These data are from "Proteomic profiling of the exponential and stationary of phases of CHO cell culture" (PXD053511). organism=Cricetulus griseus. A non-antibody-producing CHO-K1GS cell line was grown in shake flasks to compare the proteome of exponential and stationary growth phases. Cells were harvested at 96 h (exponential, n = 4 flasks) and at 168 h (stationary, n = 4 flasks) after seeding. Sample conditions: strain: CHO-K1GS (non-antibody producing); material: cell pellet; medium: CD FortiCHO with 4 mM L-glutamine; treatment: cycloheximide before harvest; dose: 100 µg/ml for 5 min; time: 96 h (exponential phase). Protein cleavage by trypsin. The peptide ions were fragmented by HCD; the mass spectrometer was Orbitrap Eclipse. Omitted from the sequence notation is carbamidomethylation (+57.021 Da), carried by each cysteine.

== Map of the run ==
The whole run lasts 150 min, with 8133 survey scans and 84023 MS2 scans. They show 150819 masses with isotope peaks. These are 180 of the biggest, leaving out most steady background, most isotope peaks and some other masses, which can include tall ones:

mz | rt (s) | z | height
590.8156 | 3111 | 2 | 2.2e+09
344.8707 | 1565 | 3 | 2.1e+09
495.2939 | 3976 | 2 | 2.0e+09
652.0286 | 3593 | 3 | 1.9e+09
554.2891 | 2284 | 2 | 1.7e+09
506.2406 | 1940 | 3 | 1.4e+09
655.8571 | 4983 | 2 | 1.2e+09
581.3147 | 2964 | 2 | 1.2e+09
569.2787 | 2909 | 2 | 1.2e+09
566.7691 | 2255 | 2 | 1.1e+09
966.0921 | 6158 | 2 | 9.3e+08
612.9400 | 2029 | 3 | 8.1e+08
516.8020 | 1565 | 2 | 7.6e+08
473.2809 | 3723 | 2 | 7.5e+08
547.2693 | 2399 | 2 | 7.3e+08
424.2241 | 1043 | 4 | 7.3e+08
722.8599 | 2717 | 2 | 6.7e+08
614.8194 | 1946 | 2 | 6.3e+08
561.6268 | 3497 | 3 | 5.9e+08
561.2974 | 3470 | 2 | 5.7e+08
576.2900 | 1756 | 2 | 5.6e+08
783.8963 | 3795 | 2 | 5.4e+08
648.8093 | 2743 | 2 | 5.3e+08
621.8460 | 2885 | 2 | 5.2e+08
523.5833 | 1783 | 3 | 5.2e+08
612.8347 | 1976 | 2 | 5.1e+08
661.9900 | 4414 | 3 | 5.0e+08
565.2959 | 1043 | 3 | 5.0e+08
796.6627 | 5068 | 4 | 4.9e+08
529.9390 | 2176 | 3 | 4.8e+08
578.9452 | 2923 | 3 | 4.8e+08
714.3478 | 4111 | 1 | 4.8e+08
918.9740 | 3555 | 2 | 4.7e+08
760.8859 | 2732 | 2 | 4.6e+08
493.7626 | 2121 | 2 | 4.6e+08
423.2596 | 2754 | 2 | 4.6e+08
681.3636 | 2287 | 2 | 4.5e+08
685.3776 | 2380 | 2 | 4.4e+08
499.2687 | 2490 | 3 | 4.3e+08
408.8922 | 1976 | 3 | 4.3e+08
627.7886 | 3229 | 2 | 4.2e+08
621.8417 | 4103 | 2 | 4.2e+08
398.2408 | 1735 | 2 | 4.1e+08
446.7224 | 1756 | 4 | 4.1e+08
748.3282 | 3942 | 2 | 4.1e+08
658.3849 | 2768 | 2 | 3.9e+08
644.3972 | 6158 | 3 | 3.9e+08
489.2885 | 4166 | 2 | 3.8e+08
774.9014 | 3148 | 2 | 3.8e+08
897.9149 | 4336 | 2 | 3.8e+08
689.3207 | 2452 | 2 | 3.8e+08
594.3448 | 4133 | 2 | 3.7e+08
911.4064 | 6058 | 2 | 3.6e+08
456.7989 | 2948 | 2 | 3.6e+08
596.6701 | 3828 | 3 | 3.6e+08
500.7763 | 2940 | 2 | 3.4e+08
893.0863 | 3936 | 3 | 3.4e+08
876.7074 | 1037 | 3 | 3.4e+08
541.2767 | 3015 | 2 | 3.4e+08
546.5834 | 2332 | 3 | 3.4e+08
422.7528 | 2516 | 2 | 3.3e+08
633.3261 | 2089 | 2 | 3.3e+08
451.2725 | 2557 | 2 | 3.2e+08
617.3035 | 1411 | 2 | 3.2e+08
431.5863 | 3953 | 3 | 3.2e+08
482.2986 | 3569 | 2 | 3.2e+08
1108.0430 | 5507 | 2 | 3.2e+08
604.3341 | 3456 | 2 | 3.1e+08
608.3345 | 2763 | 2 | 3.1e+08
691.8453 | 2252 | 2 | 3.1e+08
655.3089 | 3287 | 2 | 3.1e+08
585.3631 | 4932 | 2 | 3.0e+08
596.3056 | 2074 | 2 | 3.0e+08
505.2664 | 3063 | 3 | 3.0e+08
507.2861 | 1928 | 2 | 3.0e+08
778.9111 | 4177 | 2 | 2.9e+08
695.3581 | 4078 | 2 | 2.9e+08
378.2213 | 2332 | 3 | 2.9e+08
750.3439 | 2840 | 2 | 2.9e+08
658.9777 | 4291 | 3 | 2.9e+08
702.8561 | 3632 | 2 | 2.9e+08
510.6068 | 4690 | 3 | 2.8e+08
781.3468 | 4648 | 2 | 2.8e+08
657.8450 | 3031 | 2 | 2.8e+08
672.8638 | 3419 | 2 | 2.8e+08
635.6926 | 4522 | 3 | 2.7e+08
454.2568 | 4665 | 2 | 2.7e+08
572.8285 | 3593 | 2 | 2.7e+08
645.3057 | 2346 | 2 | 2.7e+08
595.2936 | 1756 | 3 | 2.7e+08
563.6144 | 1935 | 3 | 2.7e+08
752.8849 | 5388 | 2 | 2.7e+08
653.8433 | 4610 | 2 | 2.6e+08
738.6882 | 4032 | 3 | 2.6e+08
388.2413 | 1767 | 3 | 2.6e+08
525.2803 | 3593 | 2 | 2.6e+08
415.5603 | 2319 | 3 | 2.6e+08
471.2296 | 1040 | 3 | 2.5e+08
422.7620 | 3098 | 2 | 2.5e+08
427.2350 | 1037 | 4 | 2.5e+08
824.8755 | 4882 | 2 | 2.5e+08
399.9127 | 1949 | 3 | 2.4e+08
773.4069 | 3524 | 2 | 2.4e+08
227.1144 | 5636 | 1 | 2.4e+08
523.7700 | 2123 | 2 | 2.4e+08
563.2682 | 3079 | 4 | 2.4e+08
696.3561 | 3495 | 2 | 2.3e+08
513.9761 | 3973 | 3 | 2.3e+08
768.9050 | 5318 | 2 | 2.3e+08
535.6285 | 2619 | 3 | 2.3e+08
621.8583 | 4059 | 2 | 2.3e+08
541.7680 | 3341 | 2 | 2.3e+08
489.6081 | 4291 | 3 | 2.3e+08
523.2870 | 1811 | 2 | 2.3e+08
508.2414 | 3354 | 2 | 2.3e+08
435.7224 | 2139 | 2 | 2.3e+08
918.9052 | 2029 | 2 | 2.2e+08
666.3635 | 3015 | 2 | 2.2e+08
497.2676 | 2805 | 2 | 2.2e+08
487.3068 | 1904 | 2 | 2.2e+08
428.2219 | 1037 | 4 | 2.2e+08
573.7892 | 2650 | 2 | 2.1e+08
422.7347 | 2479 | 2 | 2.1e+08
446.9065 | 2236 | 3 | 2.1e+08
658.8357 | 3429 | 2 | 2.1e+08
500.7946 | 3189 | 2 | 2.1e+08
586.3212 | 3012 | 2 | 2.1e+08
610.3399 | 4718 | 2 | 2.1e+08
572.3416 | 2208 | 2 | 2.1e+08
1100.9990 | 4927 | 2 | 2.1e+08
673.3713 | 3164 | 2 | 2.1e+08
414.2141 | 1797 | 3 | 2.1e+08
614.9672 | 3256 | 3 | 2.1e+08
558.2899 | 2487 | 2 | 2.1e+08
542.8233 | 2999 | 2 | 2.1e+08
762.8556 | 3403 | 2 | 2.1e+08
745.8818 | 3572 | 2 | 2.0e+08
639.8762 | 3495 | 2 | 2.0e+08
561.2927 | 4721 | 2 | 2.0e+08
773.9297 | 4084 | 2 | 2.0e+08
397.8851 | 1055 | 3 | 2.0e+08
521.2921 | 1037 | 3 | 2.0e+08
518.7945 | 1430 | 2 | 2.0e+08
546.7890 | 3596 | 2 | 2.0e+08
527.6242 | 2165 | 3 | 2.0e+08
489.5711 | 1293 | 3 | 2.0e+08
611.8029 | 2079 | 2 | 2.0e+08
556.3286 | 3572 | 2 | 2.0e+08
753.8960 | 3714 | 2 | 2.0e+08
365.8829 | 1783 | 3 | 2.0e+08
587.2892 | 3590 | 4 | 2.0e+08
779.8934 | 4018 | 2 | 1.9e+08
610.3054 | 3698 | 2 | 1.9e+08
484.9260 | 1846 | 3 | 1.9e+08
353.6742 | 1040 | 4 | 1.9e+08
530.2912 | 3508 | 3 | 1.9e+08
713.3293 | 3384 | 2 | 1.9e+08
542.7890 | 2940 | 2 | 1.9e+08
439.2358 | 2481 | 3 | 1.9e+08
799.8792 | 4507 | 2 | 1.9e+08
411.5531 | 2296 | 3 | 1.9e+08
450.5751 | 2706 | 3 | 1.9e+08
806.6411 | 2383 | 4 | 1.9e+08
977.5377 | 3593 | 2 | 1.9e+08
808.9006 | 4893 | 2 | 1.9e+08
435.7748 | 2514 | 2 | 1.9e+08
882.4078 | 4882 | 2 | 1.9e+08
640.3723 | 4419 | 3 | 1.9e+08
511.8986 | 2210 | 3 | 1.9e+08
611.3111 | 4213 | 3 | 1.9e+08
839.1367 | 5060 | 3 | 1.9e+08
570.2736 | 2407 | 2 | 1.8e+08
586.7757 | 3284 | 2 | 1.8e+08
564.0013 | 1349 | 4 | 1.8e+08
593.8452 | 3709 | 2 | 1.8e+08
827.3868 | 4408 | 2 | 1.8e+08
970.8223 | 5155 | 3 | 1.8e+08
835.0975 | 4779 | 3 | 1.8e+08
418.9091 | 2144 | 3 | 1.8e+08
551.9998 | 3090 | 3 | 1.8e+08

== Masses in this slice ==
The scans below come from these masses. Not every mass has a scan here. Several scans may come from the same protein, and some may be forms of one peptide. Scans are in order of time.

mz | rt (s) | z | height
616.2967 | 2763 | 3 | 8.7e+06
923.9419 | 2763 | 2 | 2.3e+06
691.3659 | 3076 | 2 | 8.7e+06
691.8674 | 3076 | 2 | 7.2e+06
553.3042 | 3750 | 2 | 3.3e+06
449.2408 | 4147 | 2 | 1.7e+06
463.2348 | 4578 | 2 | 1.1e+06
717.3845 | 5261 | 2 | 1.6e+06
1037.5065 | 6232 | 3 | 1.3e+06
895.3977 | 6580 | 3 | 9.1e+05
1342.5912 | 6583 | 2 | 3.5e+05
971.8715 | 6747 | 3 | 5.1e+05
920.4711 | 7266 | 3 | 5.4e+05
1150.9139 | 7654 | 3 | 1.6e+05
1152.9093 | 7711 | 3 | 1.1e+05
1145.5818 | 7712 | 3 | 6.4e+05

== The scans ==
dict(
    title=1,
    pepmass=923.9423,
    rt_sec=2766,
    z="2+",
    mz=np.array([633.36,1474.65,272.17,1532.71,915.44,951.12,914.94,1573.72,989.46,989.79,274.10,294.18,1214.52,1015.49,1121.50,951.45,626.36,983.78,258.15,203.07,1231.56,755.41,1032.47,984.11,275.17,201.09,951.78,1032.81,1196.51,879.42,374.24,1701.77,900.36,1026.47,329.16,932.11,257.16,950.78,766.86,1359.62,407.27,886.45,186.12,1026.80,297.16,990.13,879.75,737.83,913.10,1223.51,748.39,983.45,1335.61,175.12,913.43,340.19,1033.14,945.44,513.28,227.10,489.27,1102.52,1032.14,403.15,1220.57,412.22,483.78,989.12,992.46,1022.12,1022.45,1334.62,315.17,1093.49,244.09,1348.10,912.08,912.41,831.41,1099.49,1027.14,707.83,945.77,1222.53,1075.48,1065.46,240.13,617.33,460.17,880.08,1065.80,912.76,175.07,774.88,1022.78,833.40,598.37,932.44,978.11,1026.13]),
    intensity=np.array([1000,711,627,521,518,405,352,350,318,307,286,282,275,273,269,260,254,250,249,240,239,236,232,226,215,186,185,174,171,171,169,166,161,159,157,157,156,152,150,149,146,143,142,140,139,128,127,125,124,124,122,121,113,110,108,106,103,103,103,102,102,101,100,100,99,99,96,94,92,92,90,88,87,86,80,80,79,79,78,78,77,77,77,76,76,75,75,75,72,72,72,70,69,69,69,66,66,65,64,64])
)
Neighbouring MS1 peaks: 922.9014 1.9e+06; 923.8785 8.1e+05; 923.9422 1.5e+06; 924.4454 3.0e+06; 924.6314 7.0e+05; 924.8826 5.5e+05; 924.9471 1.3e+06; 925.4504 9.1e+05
Best hit: EGKPTNVEEDDPELFK [98%]
Peak labels: y2 294.18, b3-18 297.16, b3 315.17, int. PEL 340.19, y3 407.27, b4 412.22, y5 633.36, y6 748.39, y13^2 766.86, precursor-18^2 914.94, precursor-18^2 13C 915.44, y8 992.46, b10 1099.49, y9 1121.50, b11-18 1196.51, b11 1214.52, y10 1220.57, y11 1334.62, y11 13C 1335.61, y13 1532.71

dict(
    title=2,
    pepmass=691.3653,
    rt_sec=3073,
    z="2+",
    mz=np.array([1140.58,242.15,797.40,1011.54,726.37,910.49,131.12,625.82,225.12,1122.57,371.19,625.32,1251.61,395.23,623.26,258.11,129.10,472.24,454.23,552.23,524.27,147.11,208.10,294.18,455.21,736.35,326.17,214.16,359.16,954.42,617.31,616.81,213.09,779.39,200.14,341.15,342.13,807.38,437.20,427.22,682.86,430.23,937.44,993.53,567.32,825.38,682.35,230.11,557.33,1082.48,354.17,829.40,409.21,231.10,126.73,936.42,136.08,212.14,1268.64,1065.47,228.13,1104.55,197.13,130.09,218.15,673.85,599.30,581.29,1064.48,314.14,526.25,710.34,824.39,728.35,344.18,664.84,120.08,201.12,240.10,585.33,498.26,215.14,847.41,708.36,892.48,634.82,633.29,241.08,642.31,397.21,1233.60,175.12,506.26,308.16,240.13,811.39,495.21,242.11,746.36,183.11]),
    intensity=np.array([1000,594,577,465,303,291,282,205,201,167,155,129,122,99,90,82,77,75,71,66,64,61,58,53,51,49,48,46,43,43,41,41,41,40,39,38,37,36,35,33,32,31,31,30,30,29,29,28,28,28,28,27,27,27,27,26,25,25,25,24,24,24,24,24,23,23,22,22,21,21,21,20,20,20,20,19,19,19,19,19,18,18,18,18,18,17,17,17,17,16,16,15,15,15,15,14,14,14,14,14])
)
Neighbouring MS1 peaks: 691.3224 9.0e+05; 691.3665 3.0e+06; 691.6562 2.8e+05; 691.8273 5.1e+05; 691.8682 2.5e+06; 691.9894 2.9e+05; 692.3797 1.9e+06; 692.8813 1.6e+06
Best hit: LQETLATTETFK [99%]
Peak labels: imm(F) 120.08, y1-18 129.10, y1-17 130.09, y1 147.11, int. TL-18 197.13, int. ET-18 213.09, a2 214.16, int. TL 215.14, b2-17 225.12, int. QE-28 230.11, int. ET 231.10, int. QE-18 240.10, b2 242.15, int. QE 258.11, y2 294.18, int. ETL-18 326.17, int. QET-18 341.15, int. ETL 344.18, b3-17 354.17, int. QET 359.16, b3 371.19, y3 395.23, b4-18 454.23, b4-17 455.21, b4 472.24, y4-18 506.26, y4 524.27, a5 557.33, b5-18 567.32, b5 585.33, y5 625.32, y11-18^2 625.82, y11^2 634.82, precursor-17^2 682.86, y6-18 708.36, y6 726.37, y7-18 779.39, y7 797.40, y8-18 892.48, y8 910.49, y9-18 993.53, y9 1011.54, y10-18 1122.57, y10 1140.58, y11-17 1251.61, y11 1268.64

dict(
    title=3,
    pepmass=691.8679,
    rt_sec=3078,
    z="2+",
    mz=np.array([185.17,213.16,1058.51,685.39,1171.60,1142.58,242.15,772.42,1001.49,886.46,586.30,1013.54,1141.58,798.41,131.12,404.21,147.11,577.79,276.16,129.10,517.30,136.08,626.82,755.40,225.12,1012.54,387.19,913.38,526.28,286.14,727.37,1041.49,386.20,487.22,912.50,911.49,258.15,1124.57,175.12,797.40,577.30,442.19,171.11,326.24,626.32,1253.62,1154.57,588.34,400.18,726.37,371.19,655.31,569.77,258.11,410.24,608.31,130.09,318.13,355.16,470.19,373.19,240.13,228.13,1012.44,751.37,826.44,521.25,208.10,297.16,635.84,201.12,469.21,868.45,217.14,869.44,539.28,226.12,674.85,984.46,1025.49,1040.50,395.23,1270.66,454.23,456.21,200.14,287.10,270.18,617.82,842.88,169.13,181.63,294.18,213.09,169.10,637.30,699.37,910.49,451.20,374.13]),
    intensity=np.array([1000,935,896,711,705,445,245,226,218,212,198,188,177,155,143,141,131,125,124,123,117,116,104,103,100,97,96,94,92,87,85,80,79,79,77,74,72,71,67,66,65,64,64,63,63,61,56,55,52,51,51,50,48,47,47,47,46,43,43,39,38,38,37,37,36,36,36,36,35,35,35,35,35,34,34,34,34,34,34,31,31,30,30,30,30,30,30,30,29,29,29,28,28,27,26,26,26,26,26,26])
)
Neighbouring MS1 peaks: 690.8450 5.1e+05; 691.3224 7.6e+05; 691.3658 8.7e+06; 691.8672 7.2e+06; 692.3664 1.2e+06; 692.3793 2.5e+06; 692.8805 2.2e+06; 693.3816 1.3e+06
Best hit: LQETLATTETFK picked at isotope +1 [90%]
Peak labels: y1-18 129.10, y1-17 130.09, y1 147.11, b2-17 225.12, b2 242.15, y2 294.18, b3 371.19, y3 395.23, b4-18 454.23, y6 726.37, y6 13C 727.37, y7 797.40, y7 13C 798.41, y8 910.49, y8 13C 911.49, y8 13C2 912.50

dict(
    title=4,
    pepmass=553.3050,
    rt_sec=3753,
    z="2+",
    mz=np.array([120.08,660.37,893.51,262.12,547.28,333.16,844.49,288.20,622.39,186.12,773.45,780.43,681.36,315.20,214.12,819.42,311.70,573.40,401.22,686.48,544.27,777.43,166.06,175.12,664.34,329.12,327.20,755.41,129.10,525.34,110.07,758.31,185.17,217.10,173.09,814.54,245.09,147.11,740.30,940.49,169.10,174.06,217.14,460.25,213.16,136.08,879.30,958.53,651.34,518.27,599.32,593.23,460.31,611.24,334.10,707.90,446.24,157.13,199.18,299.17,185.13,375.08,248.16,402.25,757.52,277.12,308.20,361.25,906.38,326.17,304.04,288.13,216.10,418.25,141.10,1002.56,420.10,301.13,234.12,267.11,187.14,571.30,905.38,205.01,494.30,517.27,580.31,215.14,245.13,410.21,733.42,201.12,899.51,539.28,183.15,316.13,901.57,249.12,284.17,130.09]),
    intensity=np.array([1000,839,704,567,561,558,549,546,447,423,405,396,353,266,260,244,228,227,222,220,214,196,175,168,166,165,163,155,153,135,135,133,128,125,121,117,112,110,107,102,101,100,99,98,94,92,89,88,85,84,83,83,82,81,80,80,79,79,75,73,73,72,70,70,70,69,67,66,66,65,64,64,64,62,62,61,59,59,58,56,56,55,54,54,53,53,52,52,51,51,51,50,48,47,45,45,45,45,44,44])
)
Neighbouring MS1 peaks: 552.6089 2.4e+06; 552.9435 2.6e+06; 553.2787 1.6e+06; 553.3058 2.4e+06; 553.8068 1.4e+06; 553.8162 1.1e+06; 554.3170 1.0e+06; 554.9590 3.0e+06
Best hit: FNALLSGDIR [99%]
Peak labels: imm(F) 120.08, y1 175.12, a2 234.12, b2-17 245.09, b2 262.12, y2 288.20, int. NAL 299.17, b3-17 316.13, b3 333.16, a4 418.25, b4 446.24, y4 460.25, y5 547.28, y6 660.37, y7 773.45, y8 844.49, y9 958.53
Likely interfering peptide: EHQDTFFEPPLPAK/3 at m/z 552.61, with y1 147.11, b2 267.11, y3 315.20, y5 525.34, b5 611.24, y6 622.39, b6 758.31, b7 905.38

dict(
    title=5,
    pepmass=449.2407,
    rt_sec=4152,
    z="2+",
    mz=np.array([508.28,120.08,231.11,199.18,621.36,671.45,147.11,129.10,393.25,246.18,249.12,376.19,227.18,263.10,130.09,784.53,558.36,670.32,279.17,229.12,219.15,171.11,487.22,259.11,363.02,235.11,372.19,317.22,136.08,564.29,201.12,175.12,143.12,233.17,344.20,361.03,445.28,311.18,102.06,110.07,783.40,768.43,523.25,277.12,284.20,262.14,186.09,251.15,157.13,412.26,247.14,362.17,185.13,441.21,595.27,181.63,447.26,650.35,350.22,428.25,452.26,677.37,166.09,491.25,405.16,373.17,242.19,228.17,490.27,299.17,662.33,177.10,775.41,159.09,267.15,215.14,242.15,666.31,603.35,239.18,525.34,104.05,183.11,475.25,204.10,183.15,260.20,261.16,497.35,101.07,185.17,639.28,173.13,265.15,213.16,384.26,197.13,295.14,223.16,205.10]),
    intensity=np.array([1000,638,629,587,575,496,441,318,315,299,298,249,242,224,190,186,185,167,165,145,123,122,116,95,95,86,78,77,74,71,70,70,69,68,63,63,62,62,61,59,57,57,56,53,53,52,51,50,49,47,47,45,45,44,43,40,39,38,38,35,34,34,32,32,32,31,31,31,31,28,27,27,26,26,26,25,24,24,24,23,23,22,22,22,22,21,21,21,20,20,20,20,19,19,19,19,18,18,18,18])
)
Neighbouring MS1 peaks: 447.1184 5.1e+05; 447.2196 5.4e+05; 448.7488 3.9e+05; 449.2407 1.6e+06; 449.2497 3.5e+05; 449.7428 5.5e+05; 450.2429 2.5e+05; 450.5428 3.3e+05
Best hit: EFIDFVK [99%]
Peak labels: a1 102.06, imm(F) 120.08, y1-18 129.10, y1-17 130.09, y1 147.11, int. ID-28 201.12, int. FV-28 219.15, y2-18 228.17, int. ID 229.12, int. FI-28 233.17, int. DF-28 235.11, y2 246.18, int. FV 247.14, a2 249.12, b2-18 259.11, int. FI 261.16, int. DF 263.10, b2 277.12, y5^2 311.18, int. DFV 362.17, b3-18 372.19, int. FID 376.19, y3 393.25, int. IDFV 475.25, b4-18 487.22, y4-18 490.27, y4-17 491.25, y4 508.28, int. FIDF 523.25, y5-18 603.35, y5 621.36, y6 768.43
Likely interfering peptide: ILILQGLK/2 at m/z 449.31, with b2 227.18, y2 260.20, y3 317.22, y4 445.28, y5 558.36, y6 671.45, y7 784.53

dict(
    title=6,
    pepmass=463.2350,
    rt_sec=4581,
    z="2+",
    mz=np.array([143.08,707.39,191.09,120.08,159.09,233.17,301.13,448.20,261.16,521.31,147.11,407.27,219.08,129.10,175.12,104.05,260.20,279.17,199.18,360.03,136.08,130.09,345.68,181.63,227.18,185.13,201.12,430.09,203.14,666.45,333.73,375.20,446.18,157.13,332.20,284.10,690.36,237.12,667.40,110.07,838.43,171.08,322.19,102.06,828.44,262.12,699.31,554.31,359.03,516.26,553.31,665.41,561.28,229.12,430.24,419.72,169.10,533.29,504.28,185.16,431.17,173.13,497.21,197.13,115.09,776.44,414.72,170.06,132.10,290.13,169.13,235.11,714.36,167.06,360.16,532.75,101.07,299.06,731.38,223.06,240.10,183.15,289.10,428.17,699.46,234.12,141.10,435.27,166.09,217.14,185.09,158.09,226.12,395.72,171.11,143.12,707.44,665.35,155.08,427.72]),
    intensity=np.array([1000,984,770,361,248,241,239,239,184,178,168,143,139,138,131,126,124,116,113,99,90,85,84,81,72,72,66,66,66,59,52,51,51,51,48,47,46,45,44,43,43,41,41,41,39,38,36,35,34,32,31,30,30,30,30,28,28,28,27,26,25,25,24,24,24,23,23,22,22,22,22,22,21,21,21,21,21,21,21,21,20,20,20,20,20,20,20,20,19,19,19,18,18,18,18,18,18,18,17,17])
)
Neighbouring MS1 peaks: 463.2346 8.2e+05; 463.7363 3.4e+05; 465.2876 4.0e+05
Best hit: SMWNFLK [99%]
Peak labels: imm(M) 104.05, imm(F) 120.08, y1-18 129.10, y1-17 130.09, y1 147.11, imm(W) 159.09, a2 191.09, b2 219.08, int. NF-28 234.12, y2 260.20, y4^2 261.16, int. NF 262.12, int. WN 301.13, y5-17^2 345.68, int. NFL 375.20, y3 407.27, y6^2 419.72, int. WNF 448.20, y4-17 504.28, y4 521.31, int. WNFL 561.28, y5-17 690.36, y5 707.39, y6 838.43

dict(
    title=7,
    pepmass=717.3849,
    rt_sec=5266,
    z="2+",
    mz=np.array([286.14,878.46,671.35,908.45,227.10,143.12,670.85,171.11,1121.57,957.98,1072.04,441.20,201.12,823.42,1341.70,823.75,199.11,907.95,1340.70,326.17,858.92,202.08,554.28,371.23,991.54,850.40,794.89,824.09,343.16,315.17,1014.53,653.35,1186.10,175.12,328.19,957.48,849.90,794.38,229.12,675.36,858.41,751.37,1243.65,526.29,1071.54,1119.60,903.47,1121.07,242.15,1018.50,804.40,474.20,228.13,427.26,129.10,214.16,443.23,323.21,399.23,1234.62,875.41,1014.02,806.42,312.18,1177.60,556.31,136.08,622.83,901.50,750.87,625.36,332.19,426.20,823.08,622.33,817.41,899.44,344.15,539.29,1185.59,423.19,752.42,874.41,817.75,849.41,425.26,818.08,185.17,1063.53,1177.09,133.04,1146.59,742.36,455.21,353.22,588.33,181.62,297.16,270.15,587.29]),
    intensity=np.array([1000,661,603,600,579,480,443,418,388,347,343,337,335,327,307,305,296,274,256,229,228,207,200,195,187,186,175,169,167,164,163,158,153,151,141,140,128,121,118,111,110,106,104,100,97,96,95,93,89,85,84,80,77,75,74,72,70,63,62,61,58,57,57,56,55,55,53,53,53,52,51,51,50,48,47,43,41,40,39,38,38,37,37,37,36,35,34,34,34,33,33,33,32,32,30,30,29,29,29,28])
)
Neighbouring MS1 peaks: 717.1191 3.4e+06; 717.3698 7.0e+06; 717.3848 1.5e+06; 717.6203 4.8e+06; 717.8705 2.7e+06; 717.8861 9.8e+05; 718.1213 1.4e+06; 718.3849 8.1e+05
Best hit: SNLQLPMQFLSR [90%]
Peak labels: y1 175.12, b2 202.08, b3-18 297.16, b3 315.17, b4-17 426.20, b4 443.23, b5-17 539.29, b5 556.31, y7 878.46, y8 991.54, y9 1119.60
Likely interfering peptide: GLDIPEVDLVVQSCPPKDVESYIHR/4 at m/z 717.12, with b2 171.11, b3 286.14, y2 312.18, b4 399.23, y3 425.26, y4 588.33, y5 675.36, y6 804.40, y7 903.47, y8 1018.50, y9 1146.59, y10 1243.65, y11 1340.70

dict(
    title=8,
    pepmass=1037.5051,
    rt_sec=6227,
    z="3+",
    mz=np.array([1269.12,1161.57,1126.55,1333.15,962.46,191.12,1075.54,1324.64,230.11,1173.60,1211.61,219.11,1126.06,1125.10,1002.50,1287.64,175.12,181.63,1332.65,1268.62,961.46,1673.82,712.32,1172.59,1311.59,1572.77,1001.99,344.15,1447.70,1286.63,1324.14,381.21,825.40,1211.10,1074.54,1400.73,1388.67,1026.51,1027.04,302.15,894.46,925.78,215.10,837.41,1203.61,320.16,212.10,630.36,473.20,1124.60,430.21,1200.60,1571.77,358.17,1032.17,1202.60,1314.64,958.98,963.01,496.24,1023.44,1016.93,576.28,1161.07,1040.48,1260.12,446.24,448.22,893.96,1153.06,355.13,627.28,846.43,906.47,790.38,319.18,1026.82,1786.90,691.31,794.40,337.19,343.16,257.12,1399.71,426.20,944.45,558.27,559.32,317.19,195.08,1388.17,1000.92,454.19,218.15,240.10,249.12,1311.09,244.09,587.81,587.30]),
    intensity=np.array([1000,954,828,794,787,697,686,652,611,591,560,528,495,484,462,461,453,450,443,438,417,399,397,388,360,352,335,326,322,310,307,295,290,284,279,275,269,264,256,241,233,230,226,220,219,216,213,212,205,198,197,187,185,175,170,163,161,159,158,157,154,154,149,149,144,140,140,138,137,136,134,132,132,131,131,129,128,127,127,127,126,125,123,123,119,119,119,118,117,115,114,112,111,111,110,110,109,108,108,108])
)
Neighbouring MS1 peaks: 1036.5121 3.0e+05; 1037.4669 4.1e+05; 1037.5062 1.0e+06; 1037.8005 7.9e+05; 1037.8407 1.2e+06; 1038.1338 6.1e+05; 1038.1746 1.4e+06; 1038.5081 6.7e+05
Best hit: AFTQQDVATFSELTGDINPLHISEDYAK [99%]
Peak labels: a2 191.12, y2 218.15, b2 219.11, b3-18 302.15, b3 320.16, int. QDV 343.16, int. TQQ 358.17, y3 381.21, b4-18 430.21, b4 448.22, int. TQQD 473.20, y4 496.24, b5-18 558.27, b5 576.28, b6 691.31, y6 712.32, b7 790.38, y7 825.40, b9-18 944.45, b9 962.46, y9 1075.54, y21^2 1161.07, y10 1172.59, y11-18 1268.62, y11 1286.63, y11 13C 1287.64, y12 1399.71, y14 1571.77

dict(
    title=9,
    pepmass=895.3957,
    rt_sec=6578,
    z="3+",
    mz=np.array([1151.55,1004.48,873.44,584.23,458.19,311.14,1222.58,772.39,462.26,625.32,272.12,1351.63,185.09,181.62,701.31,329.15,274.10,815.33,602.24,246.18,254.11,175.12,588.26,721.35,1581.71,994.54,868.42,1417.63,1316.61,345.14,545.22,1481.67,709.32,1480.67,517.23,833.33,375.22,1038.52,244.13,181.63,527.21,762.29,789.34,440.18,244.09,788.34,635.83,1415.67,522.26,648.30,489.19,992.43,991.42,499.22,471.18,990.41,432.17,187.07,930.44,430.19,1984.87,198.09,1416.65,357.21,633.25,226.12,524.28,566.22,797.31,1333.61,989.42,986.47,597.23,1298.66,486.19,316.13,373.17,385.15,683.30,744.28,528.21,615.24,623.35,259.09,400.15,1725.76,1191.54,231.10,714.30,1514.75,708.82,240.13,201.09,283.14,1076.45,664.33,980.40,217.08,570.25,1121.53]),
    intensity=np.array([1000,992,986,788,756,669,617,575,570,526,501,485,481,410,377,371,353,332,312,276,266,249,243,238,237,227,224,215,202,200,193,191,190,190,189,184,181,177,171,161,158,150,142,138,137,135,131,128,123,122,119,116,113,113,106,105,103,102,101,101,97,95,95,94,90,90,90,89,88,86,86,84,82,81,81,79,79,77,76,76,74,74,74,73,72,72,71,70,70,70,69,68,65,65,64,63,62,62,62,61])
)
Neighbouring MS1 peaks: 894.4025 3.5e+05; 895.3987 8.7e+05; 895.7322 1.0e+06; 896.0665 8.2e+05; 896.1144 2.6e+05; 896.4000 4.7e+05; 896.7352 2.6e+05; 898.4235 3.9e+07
Best hit: (+42.01)-AASGESGVSGGGGSTEEAFMTFYSEVK [99%]
Peak labels: b2 185.09, int. GE 187.07, int. EA 201.09, int. ES 217.08, int. TE 231.10, a3 244.13, y2 246.18, b3-18 254.11, int. EE 259.09, b3 272.12, int. SGE 274.10, b4-18 311.14, b4 329.15, int. ASGE 345.14, y3-18 357.21, int. ESGV 373.17, y3 375.22, a5 430.19, b5-18 440.18, b5 458.19, y4 462.26, int. TFYS 499.22, a6 517.23, b6-18 527.21, b6 545.22, b7-18 584.23, b7 602.24, y5 625.32, b8-18 683.30, b8 701.31, y6 772.39, b9 788.34, y7 873.44, y8-18 986.47, y19^2 992.43, y8 1004.48, y9 1151.55, y10 1222.58, y11-18 1333.61, y11 1351.63, y12 1480.67, y12 13C 1481.67, y13 1581.71, y15 1725.76
Likely interfering peptide: QAAETFPANIQVVYDGLFGTNTNSK/3 at m/z 895.78, with b6 648.30, y6 664.33, y7 721.35, y8 868.42, b9 930.44, y10 1038.52, y12 1316.61, y14 1514.75

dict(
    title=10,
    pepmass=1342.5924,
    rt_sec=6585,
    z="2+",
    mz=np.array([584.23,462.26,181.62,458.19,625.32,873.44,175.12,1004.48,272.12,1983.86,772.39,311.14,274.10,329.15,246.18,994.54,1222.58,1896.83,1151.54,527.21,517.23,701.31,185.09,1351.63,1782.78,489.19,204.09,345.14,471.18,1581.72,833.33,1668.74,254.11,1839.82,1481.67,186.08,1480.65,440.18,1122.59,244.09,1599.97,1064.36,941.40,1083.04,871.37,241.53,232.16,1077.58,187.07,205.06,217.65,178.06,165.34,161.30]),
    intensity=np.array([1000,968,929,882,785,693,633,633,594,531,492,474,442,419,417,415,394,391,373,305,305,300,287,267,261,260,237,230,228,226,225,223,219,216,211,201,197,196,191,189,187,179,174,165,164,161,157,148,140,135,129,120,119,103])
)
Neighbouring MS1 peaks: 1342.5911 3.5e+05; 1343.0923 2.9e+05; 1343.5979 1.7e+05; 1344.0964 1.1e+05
The same neutral mass as scan 9, at another charge and at about the same time. The peaks in common include that scan's y5, y6, y7, y8, y9, y10, y11 and y13.
Best hit: (+42.01)-AASGESGVSGGGGSTEEAFMTFYSEVK [99%]
Peak labels: b2 185.09, int. GE 187.07, y2 246.18, b3-18 254.11, b3 272.12, int. SGE 274.10, b4-18 311.14, b4 329.15, int. ASGE 345.14, b5-18 440.18, b5 458.19, y4 462.26, b6-18 527.21, b7-18 584.23, y5 625.32, b8 701.31, y6 772.39, y7 873.44, b12-18 941.40, y8 1004.48, y9 1151.54, y10 1222.58, y11 1351.63, y13 1581.72, y14 1668.74, y16 1782.78, y17 1839.82, y18 1896.83, y19 1983.86

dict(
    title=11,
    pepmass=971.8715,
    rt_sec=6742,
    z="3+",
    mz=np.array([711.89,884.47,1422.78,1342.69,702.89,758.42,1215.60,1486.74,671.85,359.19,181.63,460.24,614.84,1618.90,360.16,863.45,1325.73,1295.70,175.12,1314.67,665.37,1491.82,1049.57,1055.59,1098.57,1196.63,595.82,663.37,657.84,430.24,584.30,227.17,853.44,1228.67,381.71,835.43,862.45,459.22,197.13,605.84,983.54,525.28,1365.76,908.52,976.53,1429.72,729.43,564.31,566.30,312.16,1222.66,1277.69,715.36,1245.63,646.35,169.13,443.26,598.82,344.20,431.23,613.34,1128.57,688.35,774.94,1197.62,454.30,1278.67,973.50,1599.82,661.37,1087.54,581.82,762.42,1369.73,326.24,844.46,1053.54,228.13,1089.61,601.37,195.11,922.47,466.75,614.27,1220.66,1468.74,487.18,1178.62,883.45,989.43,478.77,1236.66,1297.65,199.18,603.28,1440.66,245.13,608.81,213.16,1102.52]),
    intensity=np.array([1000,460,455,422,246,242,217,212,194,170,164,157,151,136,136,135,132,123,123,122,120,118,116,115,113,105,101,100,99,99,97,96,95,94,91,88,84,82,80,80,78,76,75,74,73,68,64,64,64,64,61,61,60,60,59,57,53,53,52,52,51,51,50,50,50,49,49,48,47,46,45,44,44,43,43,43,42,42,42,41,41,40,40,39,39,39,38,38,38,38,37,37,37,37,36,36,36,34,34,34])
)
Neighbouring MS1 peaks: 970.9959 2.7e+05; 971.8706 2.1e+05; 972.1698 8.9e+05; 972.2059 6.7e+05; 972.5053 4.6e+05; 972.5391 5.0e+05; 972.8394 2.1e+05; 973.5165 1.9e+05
Best hit: unassigned

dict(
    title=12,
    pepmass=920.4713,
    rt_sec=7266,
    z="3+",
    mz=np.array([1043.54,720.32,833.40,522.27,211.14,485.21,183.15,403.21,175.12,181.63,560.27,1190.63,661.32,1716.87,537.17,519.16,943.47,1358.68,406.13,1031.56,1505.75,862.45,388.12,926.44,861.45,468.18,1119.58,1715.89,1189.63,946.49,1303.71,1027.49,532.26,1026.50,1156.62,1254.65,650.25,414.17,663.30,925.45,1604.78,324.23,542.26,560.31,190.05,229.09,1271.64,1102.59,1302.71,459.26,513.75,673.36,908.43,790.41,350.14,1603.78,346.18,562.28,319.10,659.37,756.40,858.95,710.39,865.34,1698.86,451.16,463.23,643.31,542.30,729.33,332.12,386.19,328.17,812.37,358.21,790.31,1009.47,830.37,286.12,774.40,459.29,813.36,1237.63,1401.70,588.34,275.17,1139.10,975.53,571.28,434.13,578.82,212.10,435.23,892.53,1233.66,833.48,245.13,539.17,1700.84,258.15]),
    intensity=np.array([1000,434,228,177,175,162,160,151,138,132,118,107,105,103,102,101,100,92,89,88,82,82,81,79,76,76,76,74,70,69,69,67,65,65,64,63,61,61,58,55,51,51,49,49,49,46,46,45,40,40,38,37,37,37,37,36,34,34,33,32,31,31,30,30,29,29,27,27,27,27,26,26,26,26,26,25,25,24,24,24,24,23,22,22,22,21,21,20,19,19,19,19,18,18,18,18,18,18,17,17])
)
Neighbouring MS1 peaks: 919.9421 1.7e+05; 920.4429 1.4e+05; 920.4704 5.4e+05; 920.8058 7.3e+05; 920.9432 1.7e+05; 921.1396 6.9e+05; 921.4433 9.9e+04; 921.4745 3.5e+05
Best hit: NNGQAPFTITPIFSDLPILGMEPMR [99%]
Peak labels: y1 175.12, int. PI-28 183.15, int. PI 211.14, b2 229.09, int. PF 245.13, b3 286.12, int. LPI 324.23, int. PFT-18 328.17, int. FSD-18 332.12, int. PFT 346.18, int. FSD 350.14, int. PIF 358.21, y3-17 386.19, y3 403.21, b4 414.17, int. PFTI 459.26, b5-17 468.18, b5 485.21, y9-17^2 513.75, y9^2 522.27, y4 532.26, int. PIFSD 560.27, int. PFTIT 560.31, y10^2 578.82, y5 663.30, int. PIFSDL 673.36, y6 720.32, b7 729.33, b8-18 812.37, b8-17 813.36, b8 830.37, y7 833.40, b9-18 925.45, b9-17 926.44, b9 943.47, y8 946.49, b10-18 1026.50, b10-17 1027.49, y9 1043.54, y10 1156.62, b12 1254.65, y11 1271.64, y12 1358.68, y13 1505.75, b15 1603.78, b15 13C 1604.78, b16-18 1698.86, y15 1715.89, b16 1716.87

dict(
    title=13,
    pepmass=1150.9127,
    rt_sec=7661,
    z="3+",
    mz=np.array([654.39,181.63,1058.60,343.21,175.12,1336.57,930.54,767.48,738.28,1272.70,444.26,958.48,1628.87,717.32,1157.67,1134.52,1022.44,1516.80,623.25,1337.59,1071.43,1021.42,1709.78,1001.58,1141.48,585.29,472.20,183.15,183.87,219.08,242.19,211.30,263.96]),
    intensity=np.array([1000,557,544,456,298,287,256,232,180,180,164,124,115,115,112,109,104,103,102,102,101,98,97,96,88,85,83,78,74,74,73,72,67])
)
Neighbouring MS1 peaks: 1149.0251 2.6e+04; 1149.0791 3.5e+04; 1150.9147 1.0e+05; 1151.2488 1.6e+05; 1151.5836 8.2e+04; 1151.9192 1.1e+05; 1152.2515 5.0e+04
Best hit: M(+15.99)AAEGFDPSVLSDPLYILDQDVGAYLPLTPAR [99%]
Peak labels: y1 175.12, b2 219.08, y3 343.21, y4 444.26, int. LDQD 472.20, b6 623.25, y6 654.39, b7 738.28, y7 767.48, y8 930.54, y9 1001.58, b10 1021.42, y10 1058.60, b11 1134.52, y11 1157.67, y12 1272.70, b13 1336.57, y28^2 1516.80, y15 1628.87, b16 1709.78

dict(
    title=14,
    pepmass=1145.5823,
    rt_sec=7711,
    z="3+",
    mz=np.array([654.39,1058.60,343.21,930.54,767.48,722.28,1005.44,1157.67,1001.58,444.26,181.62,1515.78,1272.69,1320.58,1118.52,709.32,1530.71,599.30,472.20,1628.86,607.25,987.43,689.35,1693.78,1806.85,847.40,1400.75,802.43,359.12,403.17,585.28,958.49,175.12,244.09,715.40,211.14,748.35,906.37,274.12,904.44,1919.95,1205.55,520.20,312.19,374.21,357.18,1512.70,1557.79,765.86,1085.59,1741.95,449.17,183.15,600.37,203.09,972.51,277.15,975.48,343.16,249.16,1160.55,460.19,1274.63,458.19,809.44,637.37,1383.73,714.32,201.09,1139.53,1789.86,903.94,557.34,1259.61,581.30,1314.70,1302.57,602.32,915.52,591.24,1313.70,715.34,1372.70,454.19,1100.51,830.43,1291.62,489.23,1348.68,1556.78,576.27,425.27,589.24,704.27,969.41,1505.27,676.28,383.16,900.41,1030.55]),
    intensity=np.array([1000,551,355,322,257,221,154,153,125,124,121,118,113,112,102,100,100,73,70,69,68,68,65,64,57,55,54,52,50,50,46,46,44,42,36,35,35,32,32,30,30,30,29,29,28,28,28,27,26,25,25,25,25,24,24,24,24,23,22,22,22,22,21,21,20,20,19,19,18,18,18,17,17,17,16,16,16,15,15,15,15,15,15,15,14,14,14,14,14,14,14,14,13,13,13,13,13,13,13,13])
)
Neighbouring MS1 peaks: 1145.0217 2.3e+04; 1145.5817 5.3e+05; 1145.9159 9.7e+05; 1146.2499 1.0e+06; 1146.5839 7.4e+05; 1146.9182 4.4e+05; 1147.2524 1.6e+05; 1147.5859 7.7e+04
Compared with scan 13, this peptide measures about 15.99 Da lighter. Shared peaks include scan 13's y6, y7, y8, y9, y10, y11, y12 and y15. Shifted by that mass: scan 13's b2 to 203.09, b6 to 607.25, b7 to 722.28, b10 to 1005.44, b11 to 1118.52.
Best hit: MAAEGFDPSVLSDPLYILDQDVGAYLPLTPAR [99%]
Peak labels: y1 175.12, int. PL-28 183.15, int. AE 201.09, b2 203.09, int. PL 211.14, int. DQ 244.09, int. LY-28 249.16, b3 274.12, int. LY 277.15, int. PLT 312.19, int. QDV 343.16, y3 343.21, int. LDQ 357.18, int. DQD 359.12, int. PLY 374.21, b4 403.17, int. LPLT 425.27, y4 444.26, int. EGFD 449.17, int. DQDV 458.19, b5 460.19, int. LDQD 472.20, int. DPLY 489.23, y5 557.34, b6-18 589.24, int. PSVLSD 599.30, int. PLYIL 600.37, b6 607.25, y6-17 637.37, y6 654.39, b7-18 704.27, int. PLYILD 715.40, b7 722.28, y7 767.48, b9 906.37, y8 930.54, b10-18 987.43, y9 1001.58, b10 1005.44, y10 1058.60, b11-18 1100.51, b11 1118.52, y11 1157.67, b12 1205.55, y12 1272.69, b13-18 1302.57, b13 1320.58, y13-17 1383.73, y13 1400.75, b15-18 1512.70, y14 1515.78, b15 1530.71, y15 1628.86, b16 1693.78, y16 1741.95, b17 1806.85, b18 1919.95

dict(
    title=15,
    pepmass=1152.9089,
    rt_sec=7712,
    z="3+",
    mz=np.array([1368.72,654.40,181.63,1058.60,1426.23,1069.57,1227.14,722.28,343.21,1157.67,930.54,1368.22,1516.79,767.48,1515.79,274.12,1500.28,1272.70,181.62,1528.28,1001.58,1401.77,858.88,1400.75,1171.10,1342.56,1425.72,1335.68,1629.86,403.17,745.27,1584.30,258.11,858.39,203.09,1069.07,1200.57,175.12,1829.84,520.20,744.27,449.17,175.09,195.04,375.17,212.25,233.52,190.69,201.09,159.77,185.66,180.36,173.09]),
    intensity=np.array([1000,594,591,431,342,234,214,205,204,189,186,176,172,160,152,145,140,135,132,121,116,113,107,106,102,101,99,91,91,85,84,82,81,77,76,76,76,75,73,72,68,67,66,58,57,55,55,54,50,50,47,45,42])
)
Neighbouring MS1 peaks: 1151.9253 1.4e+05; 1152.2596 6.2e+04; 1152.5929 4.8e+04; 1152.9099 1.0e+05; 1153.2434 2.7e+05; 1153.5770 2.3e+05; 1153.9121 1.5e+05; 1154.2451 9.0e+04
Against scan 14, the neutral mass is about 21.98 Da heavier. Shared peaks include that scan's y7, y8, y9, y10, y11, y12, y13 and y14. Shifted by that mass: scan 14's b13 to 1342.56.
Best hit: MAAEGFDPSVLSDPLYILDQDVGAYLPLTPAR and a sodium ion in place of a proton (+21.982 Da), position not fixed by the fragments [90%]
Peak labels: int. AE-28 173.09, a2 175.09, y1 175.12, int. AE 201.09, b2 203.09, int. AEG 258.11, b3 274.12, y3 343.21, b4 403.17, int. EGFD 449.17, y6 654.40, b7 722.28, y7 767.48, y8 930.54, y9 1001.58, y10 1058.60, y11 1157.67, y12 1272.70, b13 1342.56, y25^2 1368.22, y13 1400.75, y13 13C 1401.77, y14 1515.79, y14 13C 1516.79

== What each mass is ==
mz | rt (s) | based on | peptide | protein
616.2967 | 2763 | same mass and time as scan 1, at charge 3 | EGKPTNVEEDDPELFK | Dnajc8
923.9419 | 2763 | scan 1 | EGKPTNVEEDDPELFK | Dnajc8
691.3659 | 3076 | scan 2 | LQETLATTETFK | Slc27a3
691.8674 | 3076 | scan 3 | LQETLATTETFK picked at isotope +1 | Slc27a3
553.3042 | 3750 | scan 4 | FNALLSGDIR | Slc27a3
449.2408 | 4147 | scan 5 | EFIDFVK | NPC1
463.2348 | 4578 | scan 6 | SMWNFLK | Pex3
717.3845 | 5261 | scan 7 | SNLQLPMQFLSR | NPC1
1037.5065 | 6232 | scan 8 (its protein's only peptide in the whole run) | AFTQQDVATFSELTGDINPLHISEDYAK | Htd2 (rests on one peptide)
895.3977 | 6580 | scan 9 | (+42.01)-AASGESGVSGGGGSTEEAFMTFYSEVK | Dnajc8
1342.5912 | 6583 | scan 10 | (+42.01)-AASGESGVSGGGGSTEEAFMTFYSEVK | Dnajc8
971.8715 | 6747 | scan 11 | unlabelled | -
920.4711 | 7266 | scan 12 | NNGQAPFTITPIFSDLPILGMEPMR | NPC1
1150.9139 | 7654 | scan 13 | M(+15.99)AAEGFDPSVLSDPLYILDQDVGAYLPLTPAR | Slc27a3
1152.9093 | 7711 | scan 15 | MAAEGFDPSVLSDPLYILDQDVGAYLPLTPAR with a sodium ion in place of a proton (+21.982 Da); the site is not settled | Slc27a3
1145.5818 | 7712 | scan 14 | MAAEGFDPSVLSDPLYILDQDVGAYLPLTPAR | Slc27a3

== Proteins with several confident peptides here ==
- Scans 1, 9 and 10: 2 peptides of DnaJ homolog subfamily C member 8 (Dnajc8, A0A9J7JFJ1). These scans cover residues 2-28 and 144-159 of its 287 residues.
- Scans 2, 3, 4, 13, 14 and 15: 3 peptides of long-chain-fatty-acid--CoA ligase (Slc27a3, G3HC13). These scans cover residues 610-621 and 627-668 of its 669 residues.
- Scans 5, 7 and 12: 3 peptides of NPC intracellular cholesterol transporter 1 precursor (NPC1, Q9JLG3). These scans cover residues 85-96, 197-221 and 586-592 of its 1277 residues.